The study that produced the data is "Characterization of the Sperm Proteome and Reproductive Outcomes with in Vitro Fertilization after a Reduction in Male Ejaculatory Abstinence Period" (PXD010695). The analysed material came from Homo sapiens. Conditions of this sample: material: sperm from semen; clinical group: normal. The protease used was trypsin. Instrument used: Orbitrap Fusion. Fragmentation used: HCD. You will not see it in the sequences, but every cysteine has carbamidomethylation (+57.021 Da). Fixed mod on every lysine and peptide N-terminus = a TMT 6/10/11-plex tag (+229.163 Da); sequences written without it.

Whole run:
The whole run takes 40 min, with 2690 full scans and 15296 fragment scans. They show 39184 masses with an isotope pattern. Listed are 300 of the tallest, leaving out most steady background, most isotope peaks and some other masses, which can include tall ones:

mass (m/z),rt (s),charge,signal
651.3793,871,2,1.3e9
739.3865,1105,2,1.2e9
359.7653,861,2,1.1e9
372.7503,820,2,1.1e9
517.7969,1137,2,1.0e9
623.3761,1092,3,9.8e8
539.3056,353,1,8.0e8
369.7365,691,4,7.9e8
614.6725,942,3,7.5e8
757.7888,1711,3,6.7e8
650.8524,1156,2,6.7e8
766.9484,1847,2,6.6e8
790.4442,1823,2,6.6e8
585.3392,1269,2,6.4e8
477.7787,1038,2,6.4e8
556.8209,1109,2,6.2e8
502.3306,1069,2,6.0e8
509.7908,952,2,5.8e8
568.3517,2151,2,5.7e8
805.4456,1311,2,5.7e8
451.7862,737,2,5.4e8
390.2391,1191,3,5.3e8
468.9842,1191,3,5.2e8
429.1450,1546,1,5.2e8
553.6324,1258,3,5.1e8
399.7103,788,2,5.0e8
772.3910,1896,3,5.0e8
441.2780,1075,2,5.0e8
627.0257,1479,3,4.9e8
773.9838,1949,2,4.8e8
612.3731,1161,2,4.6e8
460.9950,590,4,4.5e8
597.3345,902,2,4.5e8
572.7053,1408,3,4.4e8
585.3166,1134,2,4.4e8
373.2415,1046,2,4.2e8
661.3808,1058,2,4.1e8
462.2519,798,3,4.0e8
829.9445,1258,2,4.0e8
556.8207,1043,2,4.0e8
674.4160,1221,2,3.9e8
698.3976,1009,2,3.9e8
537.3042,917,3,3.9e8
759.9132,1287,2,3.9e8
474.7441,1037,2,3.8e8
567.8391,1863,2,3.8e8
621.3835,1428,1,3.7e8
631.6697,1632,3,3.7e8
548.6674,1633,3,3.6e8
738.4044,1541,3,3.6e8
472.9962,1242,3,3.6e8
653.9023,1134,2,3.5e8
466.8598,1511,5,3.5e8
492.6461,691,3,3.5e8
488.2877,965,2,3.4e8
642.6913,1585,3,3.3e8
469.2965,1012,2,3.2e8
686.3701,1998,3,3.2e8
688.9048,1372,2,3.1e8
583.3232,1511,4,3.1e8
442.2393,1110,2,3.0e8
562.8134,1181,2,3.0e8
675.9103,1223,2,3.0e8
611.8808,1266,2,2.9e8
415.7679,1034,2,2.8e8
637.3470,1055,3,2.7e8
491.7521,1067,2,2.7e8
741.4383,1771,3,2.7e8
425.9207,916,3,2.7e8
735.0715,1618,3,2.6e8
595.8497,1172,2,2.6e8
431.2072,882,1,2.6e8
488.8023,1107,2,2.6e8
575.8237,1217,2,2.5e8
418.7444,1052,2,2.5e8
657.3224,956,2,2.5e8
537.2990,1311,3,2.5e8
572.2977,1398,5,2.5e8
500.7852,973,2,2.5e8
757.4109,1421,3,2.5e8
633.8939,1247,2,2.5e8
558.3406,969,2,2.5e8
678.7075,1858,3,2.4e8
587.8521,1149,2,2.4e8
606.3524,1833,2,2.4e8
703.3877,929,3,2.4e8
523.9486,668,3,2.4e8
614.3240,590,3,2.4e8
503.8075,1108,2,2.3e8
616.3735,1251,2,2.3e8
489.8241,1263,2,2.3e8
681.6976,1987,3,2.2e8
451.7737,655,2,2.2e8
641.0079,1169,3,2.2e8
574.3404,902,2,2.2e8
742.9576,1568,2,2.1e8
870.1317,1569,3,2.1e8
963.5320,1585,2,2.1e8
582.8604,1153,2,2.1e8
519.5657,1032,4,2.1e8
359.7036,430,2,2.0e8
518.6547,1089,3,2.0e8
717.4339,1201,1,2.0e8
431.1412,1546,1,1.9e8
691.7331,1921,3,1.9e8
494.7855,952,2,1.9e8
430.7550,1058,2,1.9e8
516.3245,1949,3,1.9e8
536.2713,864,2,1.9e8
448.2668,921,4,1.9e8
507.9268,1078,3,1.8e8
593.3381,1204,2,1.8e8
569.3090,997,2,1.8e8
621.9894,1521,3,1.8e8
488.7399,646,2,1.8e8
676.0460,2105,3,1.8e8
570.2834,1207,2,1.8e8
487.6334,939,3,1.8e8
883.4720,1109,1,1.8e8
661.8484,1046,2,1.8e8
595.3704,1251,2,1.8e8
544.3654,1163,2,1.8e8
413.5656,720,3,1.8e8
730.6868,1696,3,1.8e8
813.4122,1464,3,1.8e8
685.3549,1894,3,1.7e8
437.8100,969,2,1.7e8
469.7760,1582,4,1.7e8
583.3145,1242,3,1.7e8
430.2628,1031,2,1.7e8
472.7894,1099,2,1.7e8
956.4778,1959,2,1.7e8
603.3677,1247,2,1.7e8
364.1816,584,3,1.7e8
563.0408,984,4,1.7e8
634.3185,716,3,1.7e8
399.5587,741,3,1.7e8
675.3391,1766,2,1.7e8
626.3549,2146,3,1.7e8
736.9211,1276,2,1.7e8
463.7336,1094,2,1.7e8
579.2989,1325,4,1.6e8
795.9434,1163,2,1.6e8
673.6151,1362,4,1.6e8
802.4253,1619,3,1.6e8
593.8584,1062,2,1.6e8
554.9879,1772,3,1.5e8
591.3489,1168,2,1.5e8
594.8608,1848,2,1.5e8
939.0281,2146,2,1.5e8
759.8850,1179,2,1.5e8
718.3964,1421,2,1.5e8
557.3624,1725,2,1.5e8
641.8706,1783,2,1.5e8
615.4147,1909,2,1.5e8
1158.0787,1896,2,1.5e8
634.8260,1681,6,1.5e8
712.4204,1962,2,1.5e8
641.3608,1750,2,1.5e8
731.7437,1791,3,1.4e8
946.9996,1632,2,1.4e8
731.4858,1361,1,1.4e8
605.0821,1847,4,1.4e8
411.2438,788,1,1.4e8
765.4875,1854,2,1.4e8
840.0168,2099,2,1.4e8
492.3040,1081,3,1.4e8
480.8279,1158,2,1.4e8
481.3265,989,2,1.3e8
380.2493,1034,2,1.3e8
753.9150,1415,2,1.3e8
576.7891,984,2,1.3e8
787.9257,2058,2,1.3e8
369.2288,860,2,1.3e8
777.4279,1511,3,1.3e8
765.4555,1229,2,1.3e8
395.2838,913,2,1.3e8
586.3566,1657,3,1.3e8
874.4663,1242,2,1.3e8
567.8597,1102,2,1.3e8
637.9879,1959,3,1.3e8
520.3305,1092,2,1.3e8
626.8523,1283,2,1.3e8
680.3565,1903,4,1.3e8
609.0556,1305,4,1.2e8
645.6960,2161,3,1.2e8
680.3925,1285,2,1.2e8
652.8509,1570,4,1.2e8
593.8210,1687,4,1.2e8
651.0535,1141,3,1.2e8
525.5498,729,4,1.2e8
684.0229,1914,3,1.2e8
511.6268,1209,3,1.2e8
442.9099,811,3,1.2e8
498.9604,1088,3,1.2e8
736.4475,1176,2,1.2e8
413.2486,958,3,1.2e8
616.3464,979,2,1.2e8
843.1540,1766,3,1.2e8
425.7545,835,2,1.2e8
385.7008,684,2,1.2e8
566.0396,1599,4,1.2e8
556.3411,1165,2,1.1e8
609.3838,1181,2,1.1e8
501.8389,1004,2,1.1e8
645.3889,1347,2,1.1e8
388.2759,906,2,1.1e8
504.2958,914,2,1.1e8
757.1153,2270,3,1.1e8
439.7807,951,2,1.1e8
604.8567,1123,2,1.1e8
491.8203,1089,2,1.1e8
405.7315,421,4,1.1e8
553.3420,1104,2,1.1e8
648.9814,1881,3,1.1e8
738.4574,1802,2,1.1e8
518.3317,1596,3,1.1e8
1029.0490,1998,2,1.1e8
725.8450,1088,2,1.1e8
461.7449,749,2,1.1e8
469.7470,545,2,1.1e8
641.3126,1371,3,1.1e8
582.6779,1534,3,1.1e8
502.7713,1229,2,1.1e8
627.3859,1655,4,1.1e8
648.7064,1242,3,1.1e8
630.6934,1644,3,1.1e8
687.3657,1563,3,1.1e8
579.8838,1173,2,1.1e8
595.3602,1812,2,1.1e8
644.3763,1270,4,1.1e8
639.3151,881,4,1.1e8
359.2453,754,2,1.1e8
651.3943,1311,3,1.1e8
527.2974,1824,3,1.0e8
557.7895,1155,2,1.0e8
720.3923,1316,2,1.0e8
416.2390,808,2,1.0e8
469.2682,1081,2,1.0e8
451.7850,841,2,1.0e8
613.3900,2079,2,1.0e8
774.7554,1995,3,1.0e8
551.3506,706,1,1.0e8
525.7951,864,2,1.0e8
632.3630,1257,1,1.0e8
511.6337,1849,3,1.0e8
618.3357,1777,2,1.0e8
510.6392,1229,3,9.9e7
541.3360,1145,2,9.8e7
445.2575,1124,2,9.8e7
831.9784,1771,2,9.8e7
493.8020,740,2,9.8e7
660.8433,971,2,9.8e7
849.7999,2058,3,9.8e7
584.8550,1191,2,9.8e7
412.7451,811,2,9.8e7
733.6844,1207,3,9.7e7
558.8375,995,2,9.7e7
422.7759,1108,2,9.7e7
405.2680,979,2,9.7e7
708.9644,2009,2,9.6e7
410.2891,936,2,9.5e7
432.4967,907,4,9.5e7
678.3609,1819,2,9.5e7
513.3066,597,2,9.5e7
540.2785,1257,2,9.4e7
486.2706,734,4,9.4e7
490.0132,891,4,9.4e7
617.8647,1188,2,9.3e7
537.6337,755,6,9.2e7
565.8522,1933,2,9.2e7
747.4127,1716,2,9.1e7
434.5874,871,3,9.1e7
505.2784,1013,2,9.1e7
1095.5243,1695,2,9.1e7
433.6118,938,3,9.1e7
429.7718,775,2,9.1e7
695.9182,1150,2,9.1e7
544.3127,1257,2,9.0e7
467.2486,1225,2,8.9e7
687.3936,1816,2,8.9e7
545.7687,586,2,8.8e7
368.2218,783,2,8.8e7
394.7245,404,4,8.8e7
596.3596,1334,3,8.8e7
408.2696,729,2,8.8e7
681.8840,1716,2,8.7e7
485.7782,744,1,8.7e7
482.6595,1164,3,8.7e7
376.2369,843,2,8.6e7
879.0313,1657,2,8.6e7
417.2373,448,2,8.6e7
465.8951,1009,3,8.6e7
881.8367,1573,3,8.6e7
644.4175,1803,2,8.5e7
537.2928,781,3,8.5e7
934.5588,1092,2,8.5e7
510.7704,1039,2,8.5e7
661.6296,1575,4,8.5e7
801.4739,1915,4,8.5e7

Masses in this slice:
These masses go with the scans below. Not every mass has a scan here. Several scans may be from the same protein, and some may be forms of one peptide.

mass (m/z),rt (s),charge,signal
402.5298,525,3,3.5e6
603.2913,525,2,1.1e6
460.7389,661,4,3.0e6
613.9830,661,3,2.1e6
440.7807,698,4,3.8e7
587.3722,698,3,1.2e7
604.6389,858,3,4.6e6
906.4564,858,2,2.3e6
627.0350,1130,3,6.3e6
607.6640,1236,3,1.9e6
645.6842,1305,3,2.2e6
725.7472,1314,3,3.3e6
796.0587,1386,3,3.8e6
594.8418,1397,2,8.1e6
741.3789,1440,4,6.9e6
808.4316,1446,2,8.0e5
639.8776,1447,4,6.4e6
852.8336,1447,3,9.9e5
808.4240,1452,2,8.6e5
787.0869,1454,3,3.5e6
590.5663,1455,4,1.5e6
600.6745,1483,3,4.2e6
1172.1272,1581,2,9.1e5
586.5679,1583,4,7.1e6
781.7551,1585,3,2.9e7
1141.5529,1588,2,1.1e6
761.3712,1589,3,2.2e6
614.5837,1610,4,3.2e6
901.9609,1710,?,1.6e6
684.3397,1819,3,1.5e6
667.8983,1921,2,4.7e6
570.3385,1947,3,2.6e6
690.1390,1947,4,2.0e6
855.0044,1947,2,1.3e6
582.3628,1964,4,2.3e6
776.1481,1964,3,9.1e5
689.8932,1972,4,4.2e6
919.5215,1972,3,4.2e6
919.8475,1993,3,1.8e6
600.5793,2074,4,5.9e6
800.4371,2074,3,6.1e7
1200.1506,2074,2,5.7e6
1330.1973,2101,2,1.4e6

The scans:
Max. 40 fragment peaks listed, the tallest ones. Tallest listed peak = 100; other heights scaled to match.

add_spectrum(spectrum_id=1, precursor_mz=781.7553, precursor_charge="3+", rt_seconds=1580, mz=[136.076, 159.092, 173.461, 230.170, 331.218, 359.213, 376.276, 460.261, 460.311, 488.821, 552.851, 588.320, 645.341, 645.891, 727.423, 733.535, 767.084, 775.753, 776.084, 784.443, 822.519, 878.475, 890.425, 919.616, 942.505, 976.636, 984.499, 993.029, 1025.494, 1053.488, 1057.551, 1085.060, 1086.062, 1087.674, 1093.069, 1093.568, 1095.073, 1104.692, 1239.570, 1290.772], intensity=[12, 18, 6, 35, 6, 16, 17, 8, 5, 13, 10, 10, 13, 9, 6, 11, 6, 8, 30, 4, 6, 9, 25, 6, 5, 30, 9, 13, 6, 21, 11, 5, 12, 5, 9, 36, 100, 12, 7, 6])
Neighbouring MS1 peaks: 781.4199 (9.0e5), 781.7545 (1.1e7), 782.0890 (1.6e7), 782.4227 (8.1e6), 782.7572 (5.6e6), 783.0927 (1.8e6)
Putative IDs:
1. ETQGMNYWQGWKK [confident, 99%]
Peaks accounted for: y1 at 376.28, y2 at 733.54, y3 at 919.62, y3++ at 460.31, y4 at 976.64, y4++ at 488.82, y5 at 1104.69, y5++ at 552.85, y6 at 1290.77, y6++ at 645.89, y7++ at 727.42, y8++ at 784.44, y10++ at 878.48, y11++ at 942.51, y12++ at 993.03, b1 at 359.21, b2 at 460.26, b3 at 588.32, b4 at 645.34, b6 at 890.43, b7 at 1053.49, b8 at 1239.57, b12++ at 984.50, y5-NH3 at 1087.67, a1 at 331.22, a7 at 1025.49, precursor-H2O+++ at 775.75, precursor-NH3+++ at 776.08, immonium Y at 136.08, immonium W at 159.09, tag ion at 230.17

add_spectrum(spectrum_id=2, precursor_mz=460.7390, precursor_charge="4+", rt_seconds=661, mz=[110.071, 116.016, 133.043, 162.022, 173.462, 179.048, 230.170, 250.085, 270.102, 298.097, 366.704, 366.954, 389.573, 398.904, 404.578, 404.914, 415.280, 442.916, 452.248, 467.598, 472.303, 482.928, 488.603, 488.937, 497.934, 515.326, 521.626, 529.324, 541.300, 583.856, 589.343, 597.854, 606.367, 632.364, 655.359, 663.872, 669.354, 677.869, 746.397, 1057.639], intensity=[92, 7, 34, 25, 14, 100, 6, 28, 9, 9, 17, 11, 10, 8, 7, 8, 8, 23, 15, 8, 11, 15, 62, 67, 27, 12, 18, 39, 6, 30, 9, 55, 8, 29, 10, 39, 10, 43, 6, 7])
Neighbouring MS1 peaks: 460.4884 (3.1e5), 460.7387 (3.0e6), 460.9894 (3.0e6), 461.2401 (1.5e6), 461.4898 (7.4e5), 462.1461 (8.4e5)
Putative IDs:
1. LKENNHCHVAC [confident, 99%]
Peaks accounted for: y1 at 179.05, y2 at 250.09, b3++ at 415.28, b4++ at 472.30, b5 at 1057.64, b5++ at 529.32, b6++ at 597.85, b6+++ at 398.90, b7++ at 677.87, b7+++ at 452.25, b8++ at 746.40, b8+++ at 497.93, b6-NH3++ at 589.34, b7-NH3++ at 669.35, internal HC-CO at 270.10, internal HC at 298.10, immonium H at 110.07, immonium C(cam) at 133.04, tag ion at 230.17

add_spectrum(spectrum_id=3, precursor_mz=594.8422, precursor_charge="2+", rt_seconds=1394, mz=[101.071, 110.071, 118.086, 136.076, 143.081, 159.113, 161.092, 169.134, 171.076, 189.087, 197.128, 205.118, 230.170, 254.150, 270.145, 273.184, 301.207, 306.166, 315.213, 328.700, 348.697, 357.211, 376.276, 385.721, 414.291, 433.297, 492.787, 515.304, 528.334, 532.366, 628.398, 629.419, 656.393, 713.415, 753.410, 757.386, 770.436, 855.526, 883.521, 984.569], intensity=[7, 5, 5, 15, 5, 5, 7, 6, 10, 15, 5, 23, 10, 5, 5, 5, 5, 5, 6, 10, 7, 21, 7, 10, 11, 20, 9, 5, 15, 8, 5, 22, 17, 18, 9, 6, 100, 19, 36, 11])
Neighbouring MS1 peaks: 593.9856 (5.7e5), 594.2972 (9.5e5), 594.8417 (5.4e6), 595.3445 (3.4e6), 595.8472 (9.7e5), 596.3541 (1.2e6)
Putative IDs:
1. AINQGGLTSV [confident, 99%]
Peaks accounted for: y1 at 118.09, y2 at 205.12, y3 at 306.17, b1 at 301.21, b2 at 414.29, b3 at 528.33, b4 at 656.39, b5 at 713.42, b6 at 770.44, b7 at 883.52, b8 at 984.57, y8-H2O at 757.39, b6-NH3 at 753.41, a4 at 628.40, a7 at 855.53, internal TS-CO at 161.09, internal TS-H2O at 171.08, internal TS at 189.09, immonium Q at 101.07, tag ion at 230.17

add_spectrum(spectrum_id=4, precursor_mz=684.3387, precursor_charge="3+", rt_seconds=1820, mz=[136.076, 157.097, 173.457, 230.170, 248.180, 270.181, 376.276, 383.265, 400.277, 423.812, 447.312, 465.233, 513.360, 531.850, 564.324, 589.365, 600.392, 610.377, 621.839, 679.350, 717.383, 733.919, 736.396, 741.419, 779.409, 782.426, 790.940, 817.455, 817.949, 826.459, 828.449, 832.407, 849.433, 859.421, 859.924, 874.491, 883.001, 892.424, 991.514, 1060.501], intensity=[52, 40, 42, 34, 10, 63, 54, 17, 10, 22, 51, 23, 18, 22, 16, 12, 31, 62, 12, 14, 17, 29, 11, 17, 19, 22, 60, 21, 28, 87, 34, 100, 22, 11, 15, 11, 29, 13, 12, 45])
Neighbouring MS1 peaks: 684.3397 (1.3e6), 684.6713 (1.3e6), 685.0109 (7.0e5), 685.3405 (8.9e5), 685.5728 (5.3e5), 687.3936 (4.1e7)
Putative IDs:
1. LMNEDPMYSMYAK [confident, 99%]
Peaks accounted for: y1 at 376.28, y2 at 447.31, y3 at 610.38, y4 at 741.42, y5 at 828.45, y6 at 991.51, b4 at 717.38, b5 at 832.41, b7 at 1060.50, immonium Y at 136.08, tag ion at 230.17

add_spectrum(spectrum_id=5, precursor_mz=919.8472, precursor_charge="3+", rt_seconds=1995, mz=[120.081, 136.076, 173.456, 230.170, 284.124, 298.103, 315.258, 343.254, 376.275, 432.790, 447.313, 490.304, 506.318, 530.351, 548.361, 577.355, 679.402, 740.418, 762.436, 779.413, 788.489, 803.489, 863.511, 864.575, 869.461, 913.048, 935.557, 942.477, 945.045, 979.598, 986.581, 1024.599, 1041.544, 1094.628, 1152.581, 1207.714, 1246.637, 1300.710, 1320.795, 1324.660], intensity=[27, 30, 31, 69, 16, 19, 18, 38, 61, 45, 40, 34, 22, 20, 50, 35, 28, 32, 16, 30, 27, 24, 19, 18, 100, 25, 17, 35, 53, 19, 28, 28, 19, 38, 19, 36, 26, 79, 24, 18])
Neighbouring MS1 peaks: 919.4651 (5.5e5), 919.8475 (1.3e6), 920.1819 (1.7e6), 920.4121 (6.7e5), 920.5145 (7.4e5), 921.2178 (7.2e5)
Putative IDs:
1. LYAYEPADTALLLDN(deam)MKK [confident, 99%]
Peaks accounted for: y1 at 376.28, y3 at 864.58, y3++ at 432.79, y4 at 979.60, y4++ at 490.30, y5 at 1094.63, y6 at 1207.71, y7 at 1320.80, y10++ at 803.49, y13++ at 945.05, b1 at 343.25, b2 at 506.32, b3 at 577.36, b4 at 740.42, b5 at 869.46, b8 at 1152.58, b10 at 1324.66, a1 at 315.26, internal PAD at 284.12, immonium Y at 136.08, tag ion at 230.17

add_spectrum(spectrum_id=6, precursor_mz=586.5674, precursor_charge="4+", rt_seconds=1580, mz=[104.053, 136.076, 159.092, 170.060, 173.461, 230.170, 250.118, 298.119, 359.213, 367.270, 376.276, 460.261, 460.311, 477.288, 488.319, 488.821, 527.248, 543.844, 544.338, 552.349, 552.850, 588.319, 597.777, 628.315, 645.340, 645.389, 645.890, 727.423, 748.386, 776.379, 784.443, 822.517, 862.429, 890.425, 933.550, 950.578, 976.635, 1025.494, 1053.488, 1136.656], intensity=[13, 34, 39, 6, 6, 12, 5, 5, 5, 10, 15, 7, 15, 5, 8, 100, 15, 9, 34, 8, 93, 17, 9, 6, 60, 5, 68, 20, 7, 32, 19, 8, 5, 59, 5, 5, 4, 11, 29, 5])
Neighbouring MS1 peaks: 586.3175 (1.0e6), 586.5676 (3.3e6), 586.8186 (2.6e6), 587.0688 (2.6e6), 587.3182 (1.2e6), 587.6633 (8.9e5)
Same neutral mass as scan 1, at another charge and at about the same time. The peaks in common include scan 1's y1, y3++, y4, y4++, y5++, y6++, y7++ and y8++.
Putative IDs:
1. ETQGMNYWQGWKK [confident, 99%]
Peaks accounted for: y1 at 376.28, y2++ at 367.27, y3++ at 460.31, y4 at 976.64, y4++ at 488.82, y5++ at 552.85, y6++ at 645.89, y7++ at 727.42, y8++ at 784.44, b1 at 359.21, b2 at 460.26, b3 at 588.32, b4 at 645.34, b5 at 776.38, b6 at 890.43, b7 at 1053.49, y5-NH3++ at 544.34, b4-NH3 at 628.32, a5 at 748.39, a6 at 862.43, a7 at 1025.49, immonium M at 104.05, immonium Y at 136.08, immonium W at 159.09, tag ion at 230.17

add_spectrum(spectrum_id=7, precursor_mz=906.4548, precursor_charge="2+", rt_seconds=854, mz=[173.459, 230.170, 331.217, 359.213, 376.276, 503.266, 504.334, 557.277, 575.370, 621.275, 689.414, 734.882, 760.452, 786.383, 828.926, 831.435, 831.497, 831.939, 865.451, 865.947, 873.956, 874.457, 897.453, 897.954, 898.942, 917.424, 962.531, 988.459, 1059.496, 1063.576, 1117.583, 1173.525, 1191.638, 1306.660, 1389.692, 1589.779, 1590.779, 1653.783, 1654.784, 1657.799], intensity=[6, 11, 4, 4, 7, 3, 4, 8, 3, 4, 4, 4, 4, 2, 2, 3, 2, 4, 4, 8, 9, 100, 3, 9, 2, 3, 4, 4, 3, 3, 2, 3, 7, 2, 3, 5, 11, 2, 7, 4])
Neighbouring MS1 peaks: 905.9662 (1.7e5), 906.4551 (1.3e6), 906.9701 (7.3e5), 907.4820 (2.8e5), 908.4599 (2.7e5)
Putative IDs:
1. EM(ox)DQTMAANAQK [confident, 99%]
Peaks accounted for: y1 at 376.28, y2 at 504.33, y3 at 575.37, y4 at 689.41, y5 at 760.45, y7 at 962.53, y8 at 1063.58, y9 at 1191.64, y10 at 1306.66, b1 at 359.21, b3 at 621.28, y11-CH4SO at 1389.69, b3-CH4SO at 557.28, b5-CH4SO at 786.38, b6-CH4SO at 917.42, b7-CH4SO at 988.46, b8-CH4SO at 1059.50, a1 at 331.22, precursor-CH4SO++ at 874.46, precursor-H2O++ at 897.45, tag ion at 230.17

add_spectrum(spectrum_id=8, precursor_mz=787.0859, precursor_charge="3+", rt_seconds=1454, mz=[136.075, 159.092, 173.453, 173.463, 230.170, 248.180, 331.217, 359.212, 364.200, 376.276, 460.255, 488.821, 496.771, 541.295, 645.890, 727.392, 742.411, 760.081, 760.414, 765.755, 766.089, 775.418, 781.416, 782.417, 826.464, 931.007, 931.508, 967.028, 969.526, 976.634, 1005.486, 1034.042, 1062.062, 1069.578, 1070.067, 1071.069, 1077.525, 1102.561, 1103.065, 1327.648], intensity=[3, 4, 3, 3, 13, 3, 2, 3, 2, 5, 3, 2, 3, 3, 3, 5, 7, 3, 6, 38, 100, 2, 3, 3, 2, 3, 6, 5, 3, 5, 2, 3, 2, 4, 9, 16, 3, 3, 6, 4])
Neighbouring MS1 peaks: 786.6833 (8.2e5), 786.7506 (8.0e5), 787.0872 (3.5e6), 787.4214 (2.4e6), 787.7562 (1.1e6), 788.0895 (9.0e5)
Against scan 1, this peptide measures about 15.99 Da heavier. The peaks in common include scan 1's b1, b2, y1, y4, y4++ and y6++.
Putative IDs:
1. ETQGM(ox)NYWQGWKK [fairly confident, 90%]
Peaks accounted for: y1 at 376.28, y4 at 976.63, y4++ at 488.82, y6++ at 645.89, b1 at 359.21, b2 at 460.26, b7-CH4SO at 1005.49, a1 at 331.22, precursor-CH4SO+++ at 765.76, precursor-NH3+++ at 781.42, immonium Y at 136.08, immonium W at 159.09, tag ion at 230.17, precursor-CH4SO+++ iso1 at 766.09

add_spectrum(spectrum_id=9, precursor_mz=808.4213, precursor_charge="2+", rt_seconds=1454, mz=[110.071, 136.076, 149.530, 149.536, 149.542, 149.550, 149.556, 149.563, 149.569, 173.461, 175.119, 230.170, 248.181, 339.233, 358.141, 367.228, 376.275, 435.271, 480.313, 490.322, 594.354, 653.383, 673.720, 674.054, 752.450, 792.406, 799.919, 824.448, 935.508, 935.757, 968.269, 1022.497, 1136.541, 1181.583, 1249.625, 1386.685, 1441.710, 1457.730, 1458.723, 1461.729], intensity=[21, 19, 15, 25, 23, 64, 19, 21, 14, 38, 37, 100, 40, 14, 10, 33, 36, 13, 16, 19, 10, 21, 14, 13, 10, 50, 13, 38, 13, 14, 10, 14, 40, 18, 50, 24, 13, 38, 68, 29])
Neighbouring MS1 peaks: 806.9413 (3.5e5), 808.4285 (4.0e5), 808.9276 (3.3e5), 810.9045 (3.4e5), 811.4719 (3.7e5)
Putative IDs:
1. HLNTEPMEIFR [fairly confident, 90%]
Peaks accounted for: y1 at 175.12, y3 at 435.27, y6 at 792.41, y8 at 1022.50, y9 at 1136.54, y10 at 1249.63, b1 at 367.23, b2 at 480.31, b3 at 594.35, b5 at 824.45, b8 at 1181.58, a1 at 339.23, precursor-NH3++ at 799.92, internal EPM at 358.14, immonium H at 110.07, tag ion at 230.17

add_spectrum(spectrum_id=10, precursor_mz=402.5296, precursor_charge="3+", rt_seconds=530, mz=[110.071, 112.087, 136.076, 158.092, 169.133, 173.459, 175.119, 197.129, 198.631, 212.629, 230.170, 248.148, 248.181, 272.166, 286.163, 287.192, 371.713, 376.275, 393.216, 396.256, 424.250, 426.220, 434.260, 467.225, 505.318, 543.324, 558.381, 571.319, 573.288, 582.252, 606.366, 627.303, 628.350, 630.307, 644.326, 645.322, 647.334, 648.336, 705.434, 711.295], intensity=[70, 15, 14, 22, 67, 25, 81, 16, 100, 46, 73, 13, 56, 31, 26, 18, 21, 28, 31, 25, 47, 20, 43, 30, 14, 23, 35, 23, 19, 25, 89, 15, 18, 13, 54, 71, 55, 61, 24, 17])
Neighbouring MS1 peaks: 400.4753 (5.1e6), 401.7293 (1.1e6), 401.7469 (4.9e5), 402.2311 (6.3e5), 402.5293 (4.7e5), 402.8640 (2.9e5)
Putative IDs:
1. GHAEDYER [confident, 99%]
Peaks accounted for: y1 at 175.12, y3 at 467.23, y4 at 582.25, y5 at 711.30, b1 at 287.19, b2 at 424.25, b2++ at 212.63, b3++ at 248.15, y1-NH3 at 158.09, a2 at 396.26, immonium H at 110.07, immonium R-NH3 at 112.09, immonium Y at 136.08, tag ion at 230.17

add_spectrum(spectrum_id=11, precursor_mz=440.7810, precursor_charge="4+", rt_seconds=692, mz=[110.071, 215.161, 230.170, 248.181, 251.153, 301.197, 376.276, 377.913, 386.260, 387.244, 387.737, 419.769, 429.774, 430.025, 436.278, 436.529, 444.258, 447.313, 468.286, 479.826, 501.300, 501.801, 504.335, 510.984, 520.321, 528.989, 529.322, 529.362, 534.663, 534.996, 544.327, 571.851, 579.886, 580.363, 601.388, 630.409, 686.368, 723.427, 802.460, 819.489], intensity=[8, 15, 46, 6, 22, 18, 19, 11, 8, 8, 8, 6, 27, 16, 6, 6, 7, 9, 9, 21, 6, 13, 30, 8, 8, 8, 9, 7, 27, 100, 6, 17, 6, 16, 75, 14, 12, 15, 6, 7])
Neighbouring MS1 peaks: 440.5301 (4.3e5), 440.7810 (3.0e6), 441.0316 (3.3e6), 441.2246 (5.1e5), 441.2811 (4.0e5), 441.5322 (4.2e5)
Putative IDs:
1. RDTTVKPGAK [confident, 99%]
Peaks accounted for: y1 at 376.28, y2 at 447.31, y3 at 504.34, y4 at 601.39, y4++ at 301.20, y5++ at 479.83, y6++ at 529.36, y7++ at 579.89, y8++ at 630.41, b2 at 501.30, b2++ at 251.15, b5 at 802.46, b6++ at 580.36, b6+++ at 387.24, b4-NH3 at 686.37, b6-NH3++ at 571.85, precursor-H2O++++ at 436.28, tag ion at 230.17, precursor-H2O++++ iso1 at 436.53

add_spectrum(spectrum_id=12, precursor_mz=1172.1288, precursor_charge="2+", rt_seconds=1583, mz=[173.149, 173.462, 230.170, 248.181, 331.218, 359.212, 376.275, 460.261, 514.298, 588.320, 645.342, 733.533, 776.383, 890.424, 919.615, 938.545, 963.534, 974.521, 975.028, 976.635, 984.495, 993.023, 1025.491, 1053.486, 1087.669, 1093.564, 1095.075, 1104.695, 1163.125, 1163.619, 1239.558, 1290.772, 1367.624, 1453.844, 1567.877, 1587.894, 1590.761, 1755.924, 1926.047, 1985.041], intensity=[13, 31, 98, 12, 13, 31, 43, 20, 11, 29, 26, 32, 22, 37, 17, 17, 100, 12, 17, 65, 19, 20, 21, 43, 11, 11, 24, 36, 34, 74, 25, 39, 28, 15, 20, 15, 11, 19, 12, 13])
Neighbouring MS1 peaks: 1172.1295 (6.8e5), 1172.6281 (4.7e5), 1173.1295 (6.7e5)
The same neutral mass as scan 1, at another charge and at about the same time. Recurring here: that scan's b12++, y1, y2, y3, y4, y5, y6 and y12++.
Putative IDs:
1. ETQGMNYWQGWKK [confident, 99%]
Peaks accounted for: y1 at 376.28, y2 at 733.53, y3 at 919.62, y4 at 976.64, y5 at 1104.70, y6 at 1290.77, y7 at 1453.84, y8 at 1567.88, y10 at 1755.92, y12 at 1985.04, y12++ at 993.02, b1 at 359.21, b2 at 460.26, b3 at 588.32, b4 at 645.34, b5 at 776.38, b6 at 890.42, b7 at 1053.49, b8 at 1239.56, b9 at 1367.62, b12++ at 984.50, y5-NH3 at 1087.67, a1 at 331.22, a7 at 1025.49, precursor-H2O++ at 1163.13, precursor-NH3++ at 1163.62, tag ion at 230.17

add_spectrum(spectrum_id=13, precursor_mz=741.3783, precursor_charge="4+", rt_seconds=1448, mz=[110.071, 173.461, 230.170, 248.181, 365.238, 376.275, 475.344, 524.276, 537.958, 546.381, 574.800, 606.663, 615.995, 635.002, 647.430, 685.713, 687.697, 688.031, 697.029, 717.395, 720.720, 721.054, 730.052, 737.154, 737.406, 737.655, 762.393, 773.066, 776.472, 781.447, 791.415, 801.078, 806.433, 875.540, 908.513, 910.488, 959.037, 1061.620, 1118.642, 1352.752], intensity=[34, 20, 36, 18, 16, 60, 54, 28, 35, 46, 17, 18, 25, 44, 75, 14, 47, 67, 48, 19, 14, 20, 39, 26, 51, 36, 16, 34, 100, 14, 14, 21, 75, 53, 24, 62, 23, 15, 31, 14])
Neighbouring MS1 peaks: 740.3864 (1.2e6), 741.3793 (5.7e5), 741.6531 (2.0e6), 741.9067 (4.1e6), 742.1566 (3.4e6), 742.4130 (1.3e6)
Putative IDs: no peptide assigned

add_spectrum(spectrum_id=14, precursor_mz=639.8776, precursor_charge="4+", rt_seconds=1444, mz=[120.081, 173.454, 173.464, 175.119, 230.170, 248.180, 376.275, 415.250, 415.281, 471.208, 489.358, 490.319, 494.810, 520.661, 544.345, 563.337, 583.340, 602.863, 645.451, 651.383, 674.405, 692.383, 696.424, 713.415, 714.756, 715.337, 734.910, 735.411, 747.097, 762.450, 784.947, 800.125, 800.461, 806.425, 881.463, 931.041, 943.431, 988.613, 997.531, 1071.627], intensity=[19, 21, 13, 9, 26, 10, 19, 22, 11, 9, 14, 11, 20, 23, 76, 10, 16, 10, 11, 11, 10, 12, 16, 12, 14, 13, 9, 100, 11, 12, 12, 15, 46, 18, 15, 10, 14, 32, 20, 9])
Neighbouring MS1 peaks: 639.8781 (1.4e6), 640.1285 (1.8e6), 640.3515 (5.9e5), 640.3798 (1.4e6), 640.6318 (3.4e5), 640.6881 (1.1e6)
Putative IDs:
1. GQPALWDKDVPVYKPR [confident, 99%]
Peaks accounted for: y1 at 175.12, y6 at 988.61, y6++ at 494.81, y7++ at 544.35, y9+++ at 520.66, y11++ at 931.04, y14++ at 1071.63, y14+++ at 714.76, b2 at 415.25, b4 at 583.34, b5 at 696.42, b7 at 997.53, b9++ at 735.41, b10++ at 784.95, b14+++ at 762.45, tag ion at 230.17

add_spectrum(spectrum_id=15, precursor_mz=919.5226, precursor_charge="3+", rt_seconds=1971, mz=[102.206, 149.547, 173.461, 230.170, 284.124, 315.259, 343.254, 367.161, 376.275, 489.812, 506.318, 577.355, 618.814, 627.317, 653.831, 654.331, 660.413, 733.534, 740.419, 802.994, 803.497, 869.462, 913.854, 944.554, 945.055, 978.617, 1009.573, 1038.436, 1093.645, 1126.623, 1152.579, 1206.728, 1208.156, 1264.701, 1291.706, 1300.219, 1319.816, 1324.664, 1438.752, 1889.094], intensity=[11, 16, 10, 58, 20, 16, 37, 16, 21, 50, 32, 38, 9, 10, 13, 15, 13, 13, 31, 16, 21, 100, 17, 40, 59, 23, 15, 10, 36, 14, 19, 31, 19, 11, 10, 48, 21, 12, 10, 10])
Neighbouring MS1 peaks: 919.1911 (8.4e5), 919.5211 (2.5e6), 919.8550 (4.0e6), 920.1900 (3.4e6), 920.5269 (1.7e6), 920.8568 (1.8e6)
Relative to scan 5, the neutral mass is about 0.97 Da lighter. Recurring here: that scan's b1, b2, b3, b4, b5, b8, b10 and y1. Shifted by that mass, divided by the ion's charge: scan 5's y4 to 978.62, y4++ to 489.81, y5 to 1093.65, y6 to 1206.73, y7 to 1319.82.
Putative IDs:
1. LYAYEPADTALLLDNMKK [confident, 99%]
Peaks accounted for: y1 at 376.28, y2 at 733.53, y4 at 978.62, y4++ at 489.81, y5 at 1093.65, y6 at 1206.73, y7 at 1319.82, y7++ at 660.41, y10++ at 802.99, y13++ at 944.55, b1 at 343.25, b2 at 506.32, b3 at 577.36, b4 at 740.42, b5 at 869.46, b8 at 1152.58, b10 at 1324.66, a1 at 315.26, precursor-NH3+++ at 913.85, internal PAD at 284.12, tag ion at 230.17, y10++ iso1 at 803.50, y13++ iso1 at 945.06

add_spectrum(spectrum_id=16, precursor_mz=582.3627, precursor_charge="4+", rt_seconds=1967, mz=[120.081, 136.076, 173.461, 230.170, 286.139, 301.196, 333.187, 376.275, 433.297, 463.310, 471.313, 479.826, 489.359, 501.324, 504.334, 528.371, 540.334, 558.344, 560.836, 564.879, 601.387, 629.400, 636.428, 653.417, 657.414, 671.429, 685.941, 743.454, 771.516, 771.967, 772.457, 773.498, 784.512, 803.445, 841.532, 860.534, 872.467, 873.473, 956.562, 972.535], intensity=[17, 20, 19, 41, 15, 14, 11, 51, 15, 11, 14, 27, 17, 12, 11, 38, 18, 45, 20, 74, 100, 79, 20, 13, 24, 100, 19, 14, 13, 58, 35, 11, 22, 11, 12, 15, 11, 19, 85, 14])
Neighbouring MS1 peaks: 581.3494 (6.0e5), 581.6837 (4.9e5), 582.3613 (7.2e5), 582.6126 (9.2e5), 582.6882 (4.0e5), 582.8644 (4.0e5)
Putative IDs:
1. QLSLLGDLEGLKPQK [confident, 99%]
Peaks accounted for: y1 at 376.28, y2 at 504.33, y3 at 601.39, y3++ at 301.20, y4++ at 479.83, y6++ at 564.88, y7++ at 629.40, y8++ at 685.94, y9++ at 743.45, y10++ at 771.97, b2 at 471.31, b3 at 558.34, b4 at 671.43, b5 at 784.51, b6 at 841.53, b7 at 956.56, b3-H2O at 540.33, b4-H2O at 653.42, internal LGD at 286.14, internal GLK at 528.37, internal EGLK at 657.41, tag ion at 230.17

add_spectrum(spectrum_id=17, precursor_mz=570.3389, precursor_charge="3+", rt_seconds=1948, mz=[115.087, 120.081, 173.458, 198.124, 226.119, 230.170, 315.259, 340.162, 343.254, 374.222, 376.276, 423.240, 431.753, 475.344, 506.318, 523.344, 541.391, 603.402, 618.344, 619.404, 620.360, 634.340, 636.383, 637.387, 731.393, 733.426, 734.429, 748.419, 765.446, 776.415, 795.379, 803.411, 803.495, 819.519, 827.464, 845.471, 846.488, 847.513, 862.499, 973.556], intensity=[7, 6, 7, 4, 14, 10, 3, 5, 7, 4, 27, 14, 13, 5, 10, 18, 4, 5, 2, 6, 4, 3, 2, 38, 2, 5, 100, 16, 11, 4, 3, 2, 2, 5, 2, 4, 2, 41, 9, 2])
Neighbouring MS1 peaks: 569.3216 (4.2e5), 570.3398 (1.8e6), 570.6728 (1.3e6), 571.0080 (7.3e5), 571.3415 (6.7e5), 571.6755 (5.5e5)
Putative IDs:
1. IYLDLPQNFK [confident, 99%]
Peaks accounted for: y1 at 376.28, y2 at 523.34, y3 at 637.39, y4 at 765.45, y5 at 862.50, y5++ at 431.75, b1 at 343.25, b2 at 506.32, b3 at 619.40, b4 at 734.43, b5 at 847.51, y3-NH3 at 620.36, y4-NH3 at 748.42, y5-NH3 at 845.47, y5-NH3++ at 423.24, a1 at 315.26, a5 at 819.52, internal PQ-CO at 198.12, internal PQ at 226.12, internal PQN at 340.16, immonium F at 120.08, tag ion at 230.17

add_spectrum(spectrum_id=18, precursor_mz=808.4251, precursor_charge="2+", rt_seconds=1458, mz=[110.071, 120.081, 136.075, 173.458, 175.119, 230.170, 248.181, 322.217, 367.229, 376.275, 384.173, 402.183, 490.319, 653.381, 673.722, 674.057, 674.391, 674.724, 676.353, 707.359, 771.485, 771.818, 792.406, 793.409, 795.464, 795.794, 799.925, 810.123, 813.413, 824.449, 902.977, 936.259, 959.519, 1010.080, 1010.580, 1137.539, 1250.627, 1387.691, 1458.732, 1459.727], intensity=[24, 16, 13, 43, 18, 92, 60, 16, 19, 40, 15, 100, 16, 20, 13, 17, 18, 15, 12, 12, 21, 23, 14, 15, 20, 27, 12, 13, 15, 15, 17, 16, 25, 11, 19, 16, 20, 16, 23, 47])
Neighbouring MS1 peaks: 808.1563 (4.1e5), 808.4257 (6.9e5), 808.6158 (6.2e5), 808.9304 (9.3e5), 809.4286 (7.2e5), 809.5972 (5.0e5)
Same precursor as scan 9 and at about the same time. Shared peaks include that scan's b1, b5, y1 and y6.
Putative IDs:
1. HLNTEPMEIFR [fairly confident, 90%]
Peaks accounted for: y1 at 175.12, y6 at 792.41, b1 at 367.23, b5 at 824.45, precursor-NH3++ at 799.93, immonium H at 110.07, immonium F at 120.08, tag ion at 230.17

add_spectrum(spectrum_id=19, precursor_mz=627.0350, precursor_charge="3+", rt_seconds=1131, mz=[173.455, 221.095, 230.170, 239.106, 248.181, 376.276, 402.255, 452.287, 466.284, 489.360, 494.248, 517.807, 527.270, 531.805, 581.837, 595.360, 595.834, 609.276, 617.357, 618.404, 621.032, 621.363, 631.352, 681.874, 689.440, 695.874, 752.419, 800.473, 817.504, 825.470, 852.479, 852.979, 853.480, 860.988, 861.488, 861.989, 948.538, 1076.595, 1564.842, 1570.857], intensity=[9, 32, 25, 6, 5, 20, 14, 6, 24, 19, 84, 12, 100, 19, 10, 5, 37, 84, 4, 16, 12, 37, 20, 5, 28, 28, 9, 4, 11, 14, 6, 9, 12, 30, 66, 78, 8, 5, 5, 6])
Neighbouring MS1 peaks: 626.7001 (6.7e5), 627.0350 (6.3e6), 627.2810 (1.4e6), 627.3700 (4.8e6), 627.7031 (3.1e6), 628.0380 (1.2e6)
Putative IDs:
1. SKEQMQAELK [confident, 99%]
Peaks accounted for: y1 at 376.28, y2 at 489.36, y3 at 618.40, y4 at 689.44, y5 at 817.50, y6 at 948.54, y7 at 1076.60, b3++ at 402.26, b4++ at 466.28, b5++ at 531.81, b6++ at 595.83, b7++ at 631.35, b8++ at 695.87, b9++ at 752.42, y5-NH3 at 800.47, precursor-H2O+++ at 621.03, precursor-NH3+++ at 621.36, tag ion at 230.17

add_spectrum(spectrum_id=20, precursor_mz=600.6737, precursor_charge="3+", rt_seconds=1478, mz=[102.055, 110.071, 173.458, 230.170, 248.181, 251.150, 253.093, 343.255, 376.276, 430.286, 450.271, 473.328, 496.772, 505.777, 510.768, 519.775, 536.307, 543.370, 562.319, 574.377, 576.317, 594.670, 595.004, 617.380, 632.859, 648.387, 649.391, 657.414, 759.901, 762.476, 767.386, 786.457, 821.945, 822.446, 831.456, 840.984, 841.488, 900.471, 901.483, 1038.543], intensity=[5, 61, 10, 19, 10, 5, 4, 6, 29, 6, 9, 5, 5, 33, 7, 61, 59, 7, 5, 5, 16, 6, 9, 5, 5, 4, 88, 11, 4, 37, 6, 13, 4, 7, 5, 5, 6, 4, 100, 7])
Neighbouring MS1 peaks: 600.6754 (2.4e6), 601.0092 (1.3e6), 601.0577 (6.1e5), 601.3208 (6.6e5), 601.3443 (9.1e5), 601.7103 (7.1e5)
Putative IDs:
1. ISLNEDHLLCK [confident, 99%]
Peaks accounted for: y1 at 376.28, y2 at 536.31, y3 at 649.39, y4 at 762.48, y5++ at 450.27, b1 at 343.26, b2 at 430.29, b3 at 543.37, b4 at 657.41, b5 at 786.46, b6 at 901.48, b7 at 1038.54, b7++ at 519.78, b8++ at 576.32, b9++ at 632.86, b7-H2O++ at 510.77, precursor-H2O+++ at 594.67, precursor-NH3+++ at 595.00, internal HL at 251.15, internal DH at 253.09, immonium E at 102.06, immonium H at 110.07, tag ion at 230.17

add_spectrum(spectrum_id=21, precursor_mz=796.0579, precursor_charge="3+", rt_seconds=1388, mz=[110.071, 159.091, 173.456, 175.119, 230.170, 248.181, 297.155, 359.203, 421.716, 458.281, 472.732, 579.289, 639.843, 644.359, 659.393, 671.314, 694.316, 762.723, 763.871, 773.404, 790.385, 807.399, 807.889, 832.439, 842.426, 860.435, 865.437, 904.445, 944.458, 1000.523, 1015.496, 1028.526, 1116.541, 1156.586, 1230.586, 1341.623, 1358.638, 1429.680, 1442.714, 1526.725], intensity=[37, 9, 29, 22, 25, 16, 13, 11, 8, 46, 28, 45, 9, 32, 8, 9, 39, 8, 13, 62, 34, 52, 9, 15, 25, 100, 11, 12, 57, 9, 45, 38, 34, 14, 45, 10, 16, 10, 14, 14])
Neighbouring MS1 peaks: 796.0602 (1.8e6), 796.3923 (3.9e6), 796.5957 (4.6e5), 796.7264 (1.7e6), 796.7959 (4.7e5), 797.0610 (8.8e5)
Putative IDs: no peptide assigned

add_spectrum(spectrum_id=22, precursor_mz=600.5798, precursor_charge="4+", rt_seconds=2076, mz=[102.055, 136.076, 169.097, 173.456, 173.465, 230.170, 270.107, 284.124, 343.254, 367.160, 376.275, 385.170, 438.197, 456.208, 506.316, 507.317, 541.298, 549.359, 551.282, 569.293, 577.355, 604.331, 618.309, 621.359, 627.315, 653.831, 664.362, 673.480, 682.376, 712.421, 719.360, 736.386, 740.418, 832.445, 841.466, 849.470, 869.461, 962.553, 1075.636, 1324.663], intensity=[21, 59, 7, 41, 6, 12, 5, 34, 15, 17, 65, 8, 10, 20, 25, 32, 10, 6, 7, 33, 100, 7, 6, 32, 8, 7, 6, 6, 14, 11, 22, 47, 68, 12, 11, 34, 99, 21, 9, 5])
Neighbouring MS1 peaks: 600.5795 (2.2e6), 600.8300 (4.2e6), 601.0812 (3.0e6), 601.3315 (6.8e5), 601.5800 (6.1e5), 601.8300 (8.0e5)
Relative to scan 15, the neutral mass is about 357.26 Da lighter. Shared peaks include that scan's b1, b2, b3, b4, b5, b10 and y1. Shifted by that mass: scan 15's y4 to 621.36 (y3 here), y5 to 736.39 (y4 here), y6 to 849.47 (y5 here), y7 to 962.55 (y6 here).
Putative IDs:
1. LYAYEPADTALLLDNMK [confident, 99%]
Peaks accounted for: y1 at 376.28, y2 at 507.32, y3 at 621.36, y4 at 736.39, y5 at 849.47, y6 at 962.55, y7 at 1075.64, b1 at 343.25, b2 at 506.32, b3 at 577.36, b4 at 740.42, b5 at 869.46, b10 at 1324.66, y3-NH3 at 604.33, y4-NH3 at 719.36, y5-NH3 at 832.45, a3 at 549.36, a4 at 712.42, a5 at 841.47, internal PA at 169.10, internal PAD at 284.12, internal PADT at 385.17, internal PADTA at 456.21, internal PADTAL at 569.29, immonium E at 102.06, immonium Y at 136.08, tag ion at 230.17

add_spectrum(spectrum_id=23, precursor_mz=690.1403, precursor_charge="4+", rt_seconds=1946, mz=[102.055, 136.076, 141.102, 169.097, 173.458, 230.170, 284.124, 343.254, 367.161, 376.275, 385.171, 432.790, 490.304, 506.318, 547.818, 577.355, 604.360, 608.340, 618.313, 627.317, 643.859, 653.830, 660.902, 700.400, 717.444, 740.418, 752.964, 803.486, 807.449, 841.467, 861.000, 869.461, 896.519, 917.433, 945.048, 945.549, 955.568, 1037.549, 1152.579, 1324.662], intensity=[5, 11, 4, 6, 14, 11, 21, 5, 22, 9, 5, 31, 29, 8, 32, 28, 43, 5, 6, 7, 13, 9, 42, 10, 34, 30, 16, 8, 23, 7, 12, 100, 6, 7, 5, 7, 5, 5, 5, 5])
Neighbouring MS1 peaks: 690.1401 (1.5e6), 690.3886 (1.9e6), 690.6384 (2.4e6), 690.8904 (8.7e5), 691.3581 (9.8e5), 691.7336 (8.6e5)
The same neutral mass as scan 5, at another charge. Shared peaks include scan 5's b5, b8, b10, y1, y3++, y4++, y10++ and y13++.
Putative IDs:
1. LYAYEPADTALLLDN(deam)MKK [confident, 99%]
Peaks accounted for: y1 at 376.28, y3++ at 432.79, y4++ at 490.30, y5++ at 547.82, y6++ at 604.36, y7++ at 660.90, y8++ at 717.44, y9++ at 752.96, y10++ at 803.49, y11++ at 861.00, y12++ at 896.52, y13++ at 945.05, b1 at 343.25, b2 at 506.32, b3 at 577.36, b4 at 740.42, b5 at 869.46, b7 at 1037.55, b8 at 1152.58, b10 at 1324.66, a5 at 841.47, internal PA-CO at 141.10, internal PA at 169.10, internal PAD at 284.12, internal PADT at 385.17, immonium E at 102.06, immonium Y at 136.08, tag ion at 230.17, y13++ iso1 at 945.55

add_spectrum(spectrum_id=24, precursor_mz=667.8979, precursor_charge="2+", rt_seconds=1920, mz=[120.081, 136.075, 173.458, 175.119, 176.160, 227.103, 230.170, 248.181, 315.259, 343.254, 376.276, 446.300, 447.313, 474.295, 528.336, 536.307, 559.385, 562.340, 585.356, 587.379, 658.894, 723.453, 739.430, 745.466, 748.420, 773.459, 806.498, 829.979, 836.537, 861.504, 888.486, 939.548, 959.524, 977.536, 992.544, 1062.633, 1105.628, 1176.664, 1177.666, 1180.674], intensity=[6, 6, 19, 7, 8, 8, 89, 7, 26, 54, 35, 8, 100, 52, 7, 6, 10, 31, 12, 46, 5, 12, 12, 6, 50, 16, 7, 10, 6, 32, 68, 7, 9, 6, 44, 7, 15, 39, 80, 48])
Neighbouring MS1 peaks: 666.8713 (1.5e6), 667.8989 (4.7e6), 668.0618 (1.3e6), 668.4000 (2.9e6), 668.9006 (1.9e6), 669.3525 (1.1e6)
Putative IDs:
1. LMLWDAK [confident, 99%]
Peaks accounted for: y1 at 376.28, y2 at 447.31, y3 at 562.34, y4 at 748.42, y5 at 861.50, y6 at 992.54, b1 at 343.25, b2 at 474.30, b3 at 587.38, b4 at 773.46, b5 at 888.49, b6 at 959.52, a1 at 315.26, a2 at 446.30, a3 at 559.39, a4 at 745.47, precursor-H2O++ at 658.89, tag ion at 230.17

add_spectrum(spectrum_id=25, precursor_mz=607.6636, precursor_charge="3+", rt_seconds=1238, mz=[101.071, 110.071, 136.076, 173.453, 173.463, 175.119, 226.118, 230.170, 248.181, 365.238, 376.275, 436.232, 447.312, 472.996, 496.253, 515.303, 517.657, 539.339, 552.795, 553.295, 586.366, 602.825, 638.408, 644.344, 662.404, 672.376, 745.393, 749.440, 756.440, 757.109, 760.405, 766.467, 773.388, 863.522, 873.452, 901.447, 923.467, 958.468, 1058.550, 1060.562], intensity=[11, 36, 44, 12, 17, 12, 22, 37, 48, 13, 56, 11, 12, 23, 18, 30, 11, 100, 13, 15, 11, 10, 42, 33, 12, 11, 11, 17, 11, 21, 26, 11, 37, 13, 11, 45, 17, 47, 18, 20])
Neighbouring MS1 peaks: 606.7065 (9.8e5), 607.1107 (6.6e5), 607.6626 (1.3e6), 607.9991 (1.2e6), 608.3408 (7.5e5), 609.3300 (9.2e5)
Putative IDs:
1. GIDEEQGPQVYK [confident, 99%]
Peaks accounted for: y1 at 376.28, y2 at 539.34, y3 at 638.41, y4 at 766.47, y5 at 863.52, y9+++ at 436.23, b3 at 515.30, b4 at 644.34, b5 at 773.39, b6 at 901.45, b7 at 958.47, y4-NH3 at 749.44, a5 at 745.39, a6 at 873.45, internal PQ at 226.12, immonium Q at 101.07, immonium Y at 136.08, tag ion at 230.17

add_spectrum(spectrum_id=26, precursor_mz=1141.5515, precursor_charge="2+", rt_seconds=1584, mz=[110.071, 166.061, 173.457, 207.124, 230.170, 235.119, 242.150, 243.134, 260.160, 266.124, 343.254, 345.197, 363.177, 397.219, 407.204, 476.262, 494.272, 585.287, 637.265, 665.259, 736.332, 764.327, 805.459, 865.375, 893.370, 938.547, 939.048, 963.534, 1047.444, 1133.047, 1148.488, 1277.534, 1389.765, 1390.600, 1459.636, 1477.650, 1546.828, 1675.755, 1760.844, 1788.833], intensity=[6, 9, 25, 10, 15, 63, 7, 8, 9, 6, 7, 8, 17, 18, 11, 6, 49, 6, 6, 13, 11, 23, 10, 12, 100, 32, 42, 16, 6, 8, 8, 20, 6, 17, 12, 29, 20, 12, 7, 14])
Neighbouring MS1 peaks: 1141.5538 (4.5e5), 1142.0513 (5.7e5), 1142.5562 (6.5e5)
Putative IDs:
1. DCCVEPGTELSPTLPHQL [confident, 99%]
Peaks accounted for: y2 at 260.16, y3 at 397.22, y4 at 494.27, y7 at 805.46, b1 at 345.20, b3 at 665.26, b4 at 764.33, b5 at 893.37, b7 at 1047.44, b8 at 1148.49, b9 at 1277.53, b11 at 1477.65, b13 at 1675.76, b14 at 1788.83, y2-H2O at 242.15, y2-NH3 at 243.13, y4-H2O at 476.26, y16-NH3 at 1760.84, b11-H2O at 1459.64, a3 at 637.27, a4 at 736.33, a5 at 865.38, precursor-NH3++ at 1133.05, internal PH-CO at 207.12, internal PH at 235.12, internal HQ at 266.12, internal PHQ at 363.18, internal PGTELS at 585.29, immonium H at 110.07, tag ion at 230.17

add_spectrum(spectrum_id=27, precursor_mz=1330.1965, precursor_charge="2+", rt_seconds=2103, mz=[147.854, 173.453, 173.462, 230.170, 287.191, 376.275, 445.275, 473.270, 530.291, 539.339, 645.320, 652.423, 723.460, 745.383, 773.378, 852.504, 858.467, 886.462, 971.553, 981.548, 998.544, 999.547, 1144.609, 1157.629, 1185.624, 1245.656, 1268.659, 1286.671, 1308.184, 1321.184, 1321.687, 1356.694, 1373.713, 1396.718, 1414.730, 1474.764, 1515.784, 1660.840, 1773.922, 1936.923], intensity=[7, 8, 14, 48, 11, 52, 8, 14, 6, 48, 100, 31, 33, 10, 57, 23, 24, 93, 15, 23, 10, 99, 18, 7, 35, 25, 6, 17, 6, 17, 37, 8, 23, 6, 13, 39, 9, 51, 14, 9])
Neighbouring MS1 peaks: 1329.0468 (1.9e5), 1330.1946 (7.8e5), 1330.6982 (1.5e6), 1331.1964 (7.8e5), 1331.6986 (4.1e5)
Putative IDs:
1. GWGDQLIWTQTYEEALYK [confident, 99%]
Peaks accounted for: y1 at 376.28, y2 at 539.34, y3 at 652.42, y4 at 723.46, y5 at 852.50, y6 at 981.55, y7 at 1144.61, y8 at 1245.66, y9 at 1373.71, y10 at 1474.76, y11 at 1660.84, y12 at 1773.92, b1 at 287.19, b2 at 473.27, b3 at 530.29, b4 at 645.32, b5 at 773.38, b6 at 886.46, b7 at 999.55, b8 at 1185.62, b9 at 1286.67, b10 at 1414.73, b11 at 1515.78, b14 at 1936.92, y9-NH3 at 1356.69, b9-H2O at 1268.66, b10-H2O at 1396.72, a2 at 445.28, a5 at 745.38, a6 at 858.47, a7 at 971.55, a8 at 1157.63, precursor-H2O++ at 1321.18, precursor-NH3++ at 1321.69, tag ion at 230.17

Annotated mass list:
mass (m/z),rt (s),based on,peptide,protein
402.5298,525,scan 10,GHAEDYER,CHDH
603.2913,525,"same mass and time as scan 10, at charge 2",GHAEDYER,CHDH
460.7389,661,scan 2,LKENNHCHVAC,LYZL1 (or a close relative)
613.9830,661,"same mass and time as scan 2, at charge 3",LKENNHCHVAC,LYZL1 (or a close relative)
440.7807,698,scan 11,RDTTVKPGAK,AGR2
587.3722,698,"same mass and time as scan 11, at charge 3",RDTTVKPGAK,AGR2
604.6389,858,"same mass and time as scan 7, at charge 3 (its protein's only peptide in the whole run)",EM(ox)DQTMAANAQK,CMPK1 (rests on one peptide)
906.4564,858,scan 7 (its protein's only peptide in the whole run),EM(ox)DQTMAANAQK,CMPK1 (rests on one peptide)
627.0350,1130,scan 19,SKEQMQAELK,DNAI3
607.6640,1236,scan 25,GIDEEQGPQVYK,PSMA6
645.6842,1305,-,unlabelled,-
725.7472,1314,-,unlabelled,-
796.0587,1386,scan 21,unlabelled,-
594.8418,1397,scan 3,AINQGGLTSV,PSMA6
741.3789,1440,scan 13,unlabelled,-
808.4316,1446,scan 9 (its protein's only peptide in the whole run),HLNTEPMEIFR,STAT2 (rests on one peptide)
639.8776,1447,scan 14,GQPALWDKDVPVYKPR,CHDH
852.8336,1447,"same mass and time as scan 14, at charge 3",GQPALWDKDVPVYKPR,CHDH
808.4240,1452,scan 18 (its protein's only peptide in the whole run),HLNTEPMEIFR,STAT2 (rests on one peptide)
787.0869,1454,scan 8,ETQGM(ox)NYWQGWKK,LYZL1 (or a close relative)
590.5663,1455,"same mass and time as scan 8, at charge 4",ETQGM(ox)NYWQGWKK,LYZL1 (or a close relative)
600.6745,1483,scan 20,ISLNEDHLLCK,DNAI3
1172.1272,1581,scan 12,ETQGMNYWQGWKK,LYZL1 (or a close relative)
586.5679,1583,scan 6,ETQGMNYWQGWKK,LYZL1 (or a close relative)
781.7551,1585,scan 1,ETQGMNYWQGWKK,LYZL1 (or a close relative)
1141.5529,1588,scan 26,DCCVEPGTELSPTLPHQL,CAMK1
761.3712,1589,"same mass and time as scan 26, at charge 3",DCCVEPGTELSPTLPHQL,CAMK1
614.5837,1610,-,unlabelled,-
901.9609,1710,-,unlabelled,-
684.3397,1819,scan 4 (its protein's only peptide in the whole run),LMNEDPMYSMYAK,STAM (rests on one peptide)
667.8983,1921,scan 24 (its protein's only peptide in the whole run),LMLWDAK,UBR1 (rests on one peptide)
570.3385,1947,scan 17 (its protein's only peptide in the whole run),IYLDLPQNFK,RNF14 (rests on one peptide)
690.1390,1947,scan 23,LYAYEPADTALLLDN(deam)MKK,AGR2
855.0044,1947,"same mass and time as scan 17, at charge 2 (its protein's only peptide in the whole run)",IYLDLPQNFK,RNF14 (rests on one peptide)
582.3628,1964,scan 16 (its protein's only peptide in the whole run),QLSLLGDLEGLKPQK,CPA5 (rests on one peptide)
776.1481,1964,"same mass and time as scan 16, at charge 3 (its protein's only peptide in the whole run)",QLSLLGDLEGLKPQK,CPA5 (rests on one peptide)
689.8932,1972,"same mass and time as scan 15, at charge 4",LYAYEPADTALLLDNMKK,AGR2
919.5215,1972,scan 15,LYAYEPADTALLLDNMKK,AGR2
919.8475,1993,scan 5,LYAYEPADTALLLDN(deam)MKK,AGR2
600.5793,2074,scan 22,LYAYEPADTALLLDNMK,AGR2
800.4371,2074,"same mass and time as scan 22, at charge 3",LYAYEPADTALLLDNMK,AGR2
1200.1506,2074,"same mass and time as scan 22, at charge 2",LYAYEPADTALLLDNMK,AGR2
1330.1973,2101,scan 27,GWGDQLIWTQTYEEALYK,AGR2

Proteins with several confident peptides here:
- Scans 1, 2, 6, 8 and 12: 2 peptides of Lysozyme-like protein 1 (LYZL1, Q6UWQ5). These scans cover residues 88-98 and 119-131 of its 148 residues. Each could also come from a close relative.
- Scans 3 and 25: 2 peptides of Proteasome subunit alpha type-6 (PSMA6, P60900). These scans cover residues 31-40 and 142-153 of its 246 residues.
- Scans 5, 11, 15, 22, 23 and 27: 4 peptides of Anterior gradient protein 2 homolog (AGR2, O95994). These scans cover residues 21-30, 47-64 and 149-166 of its 175 residues.
- Scans 10 and 14: 2 peptides of Choline dehydrogenase, mitochondrial (CHDH, Q8NE62). These scans cover residues 142-149 and 573-588 of its 594 residues.
- Scans 19 and 20: 2 peptides of Dynein axonemal intermediate chain 3 (DNAI3, Q8IWG1). These scans cover residues 583-593 and 850-859 of its 891 residues.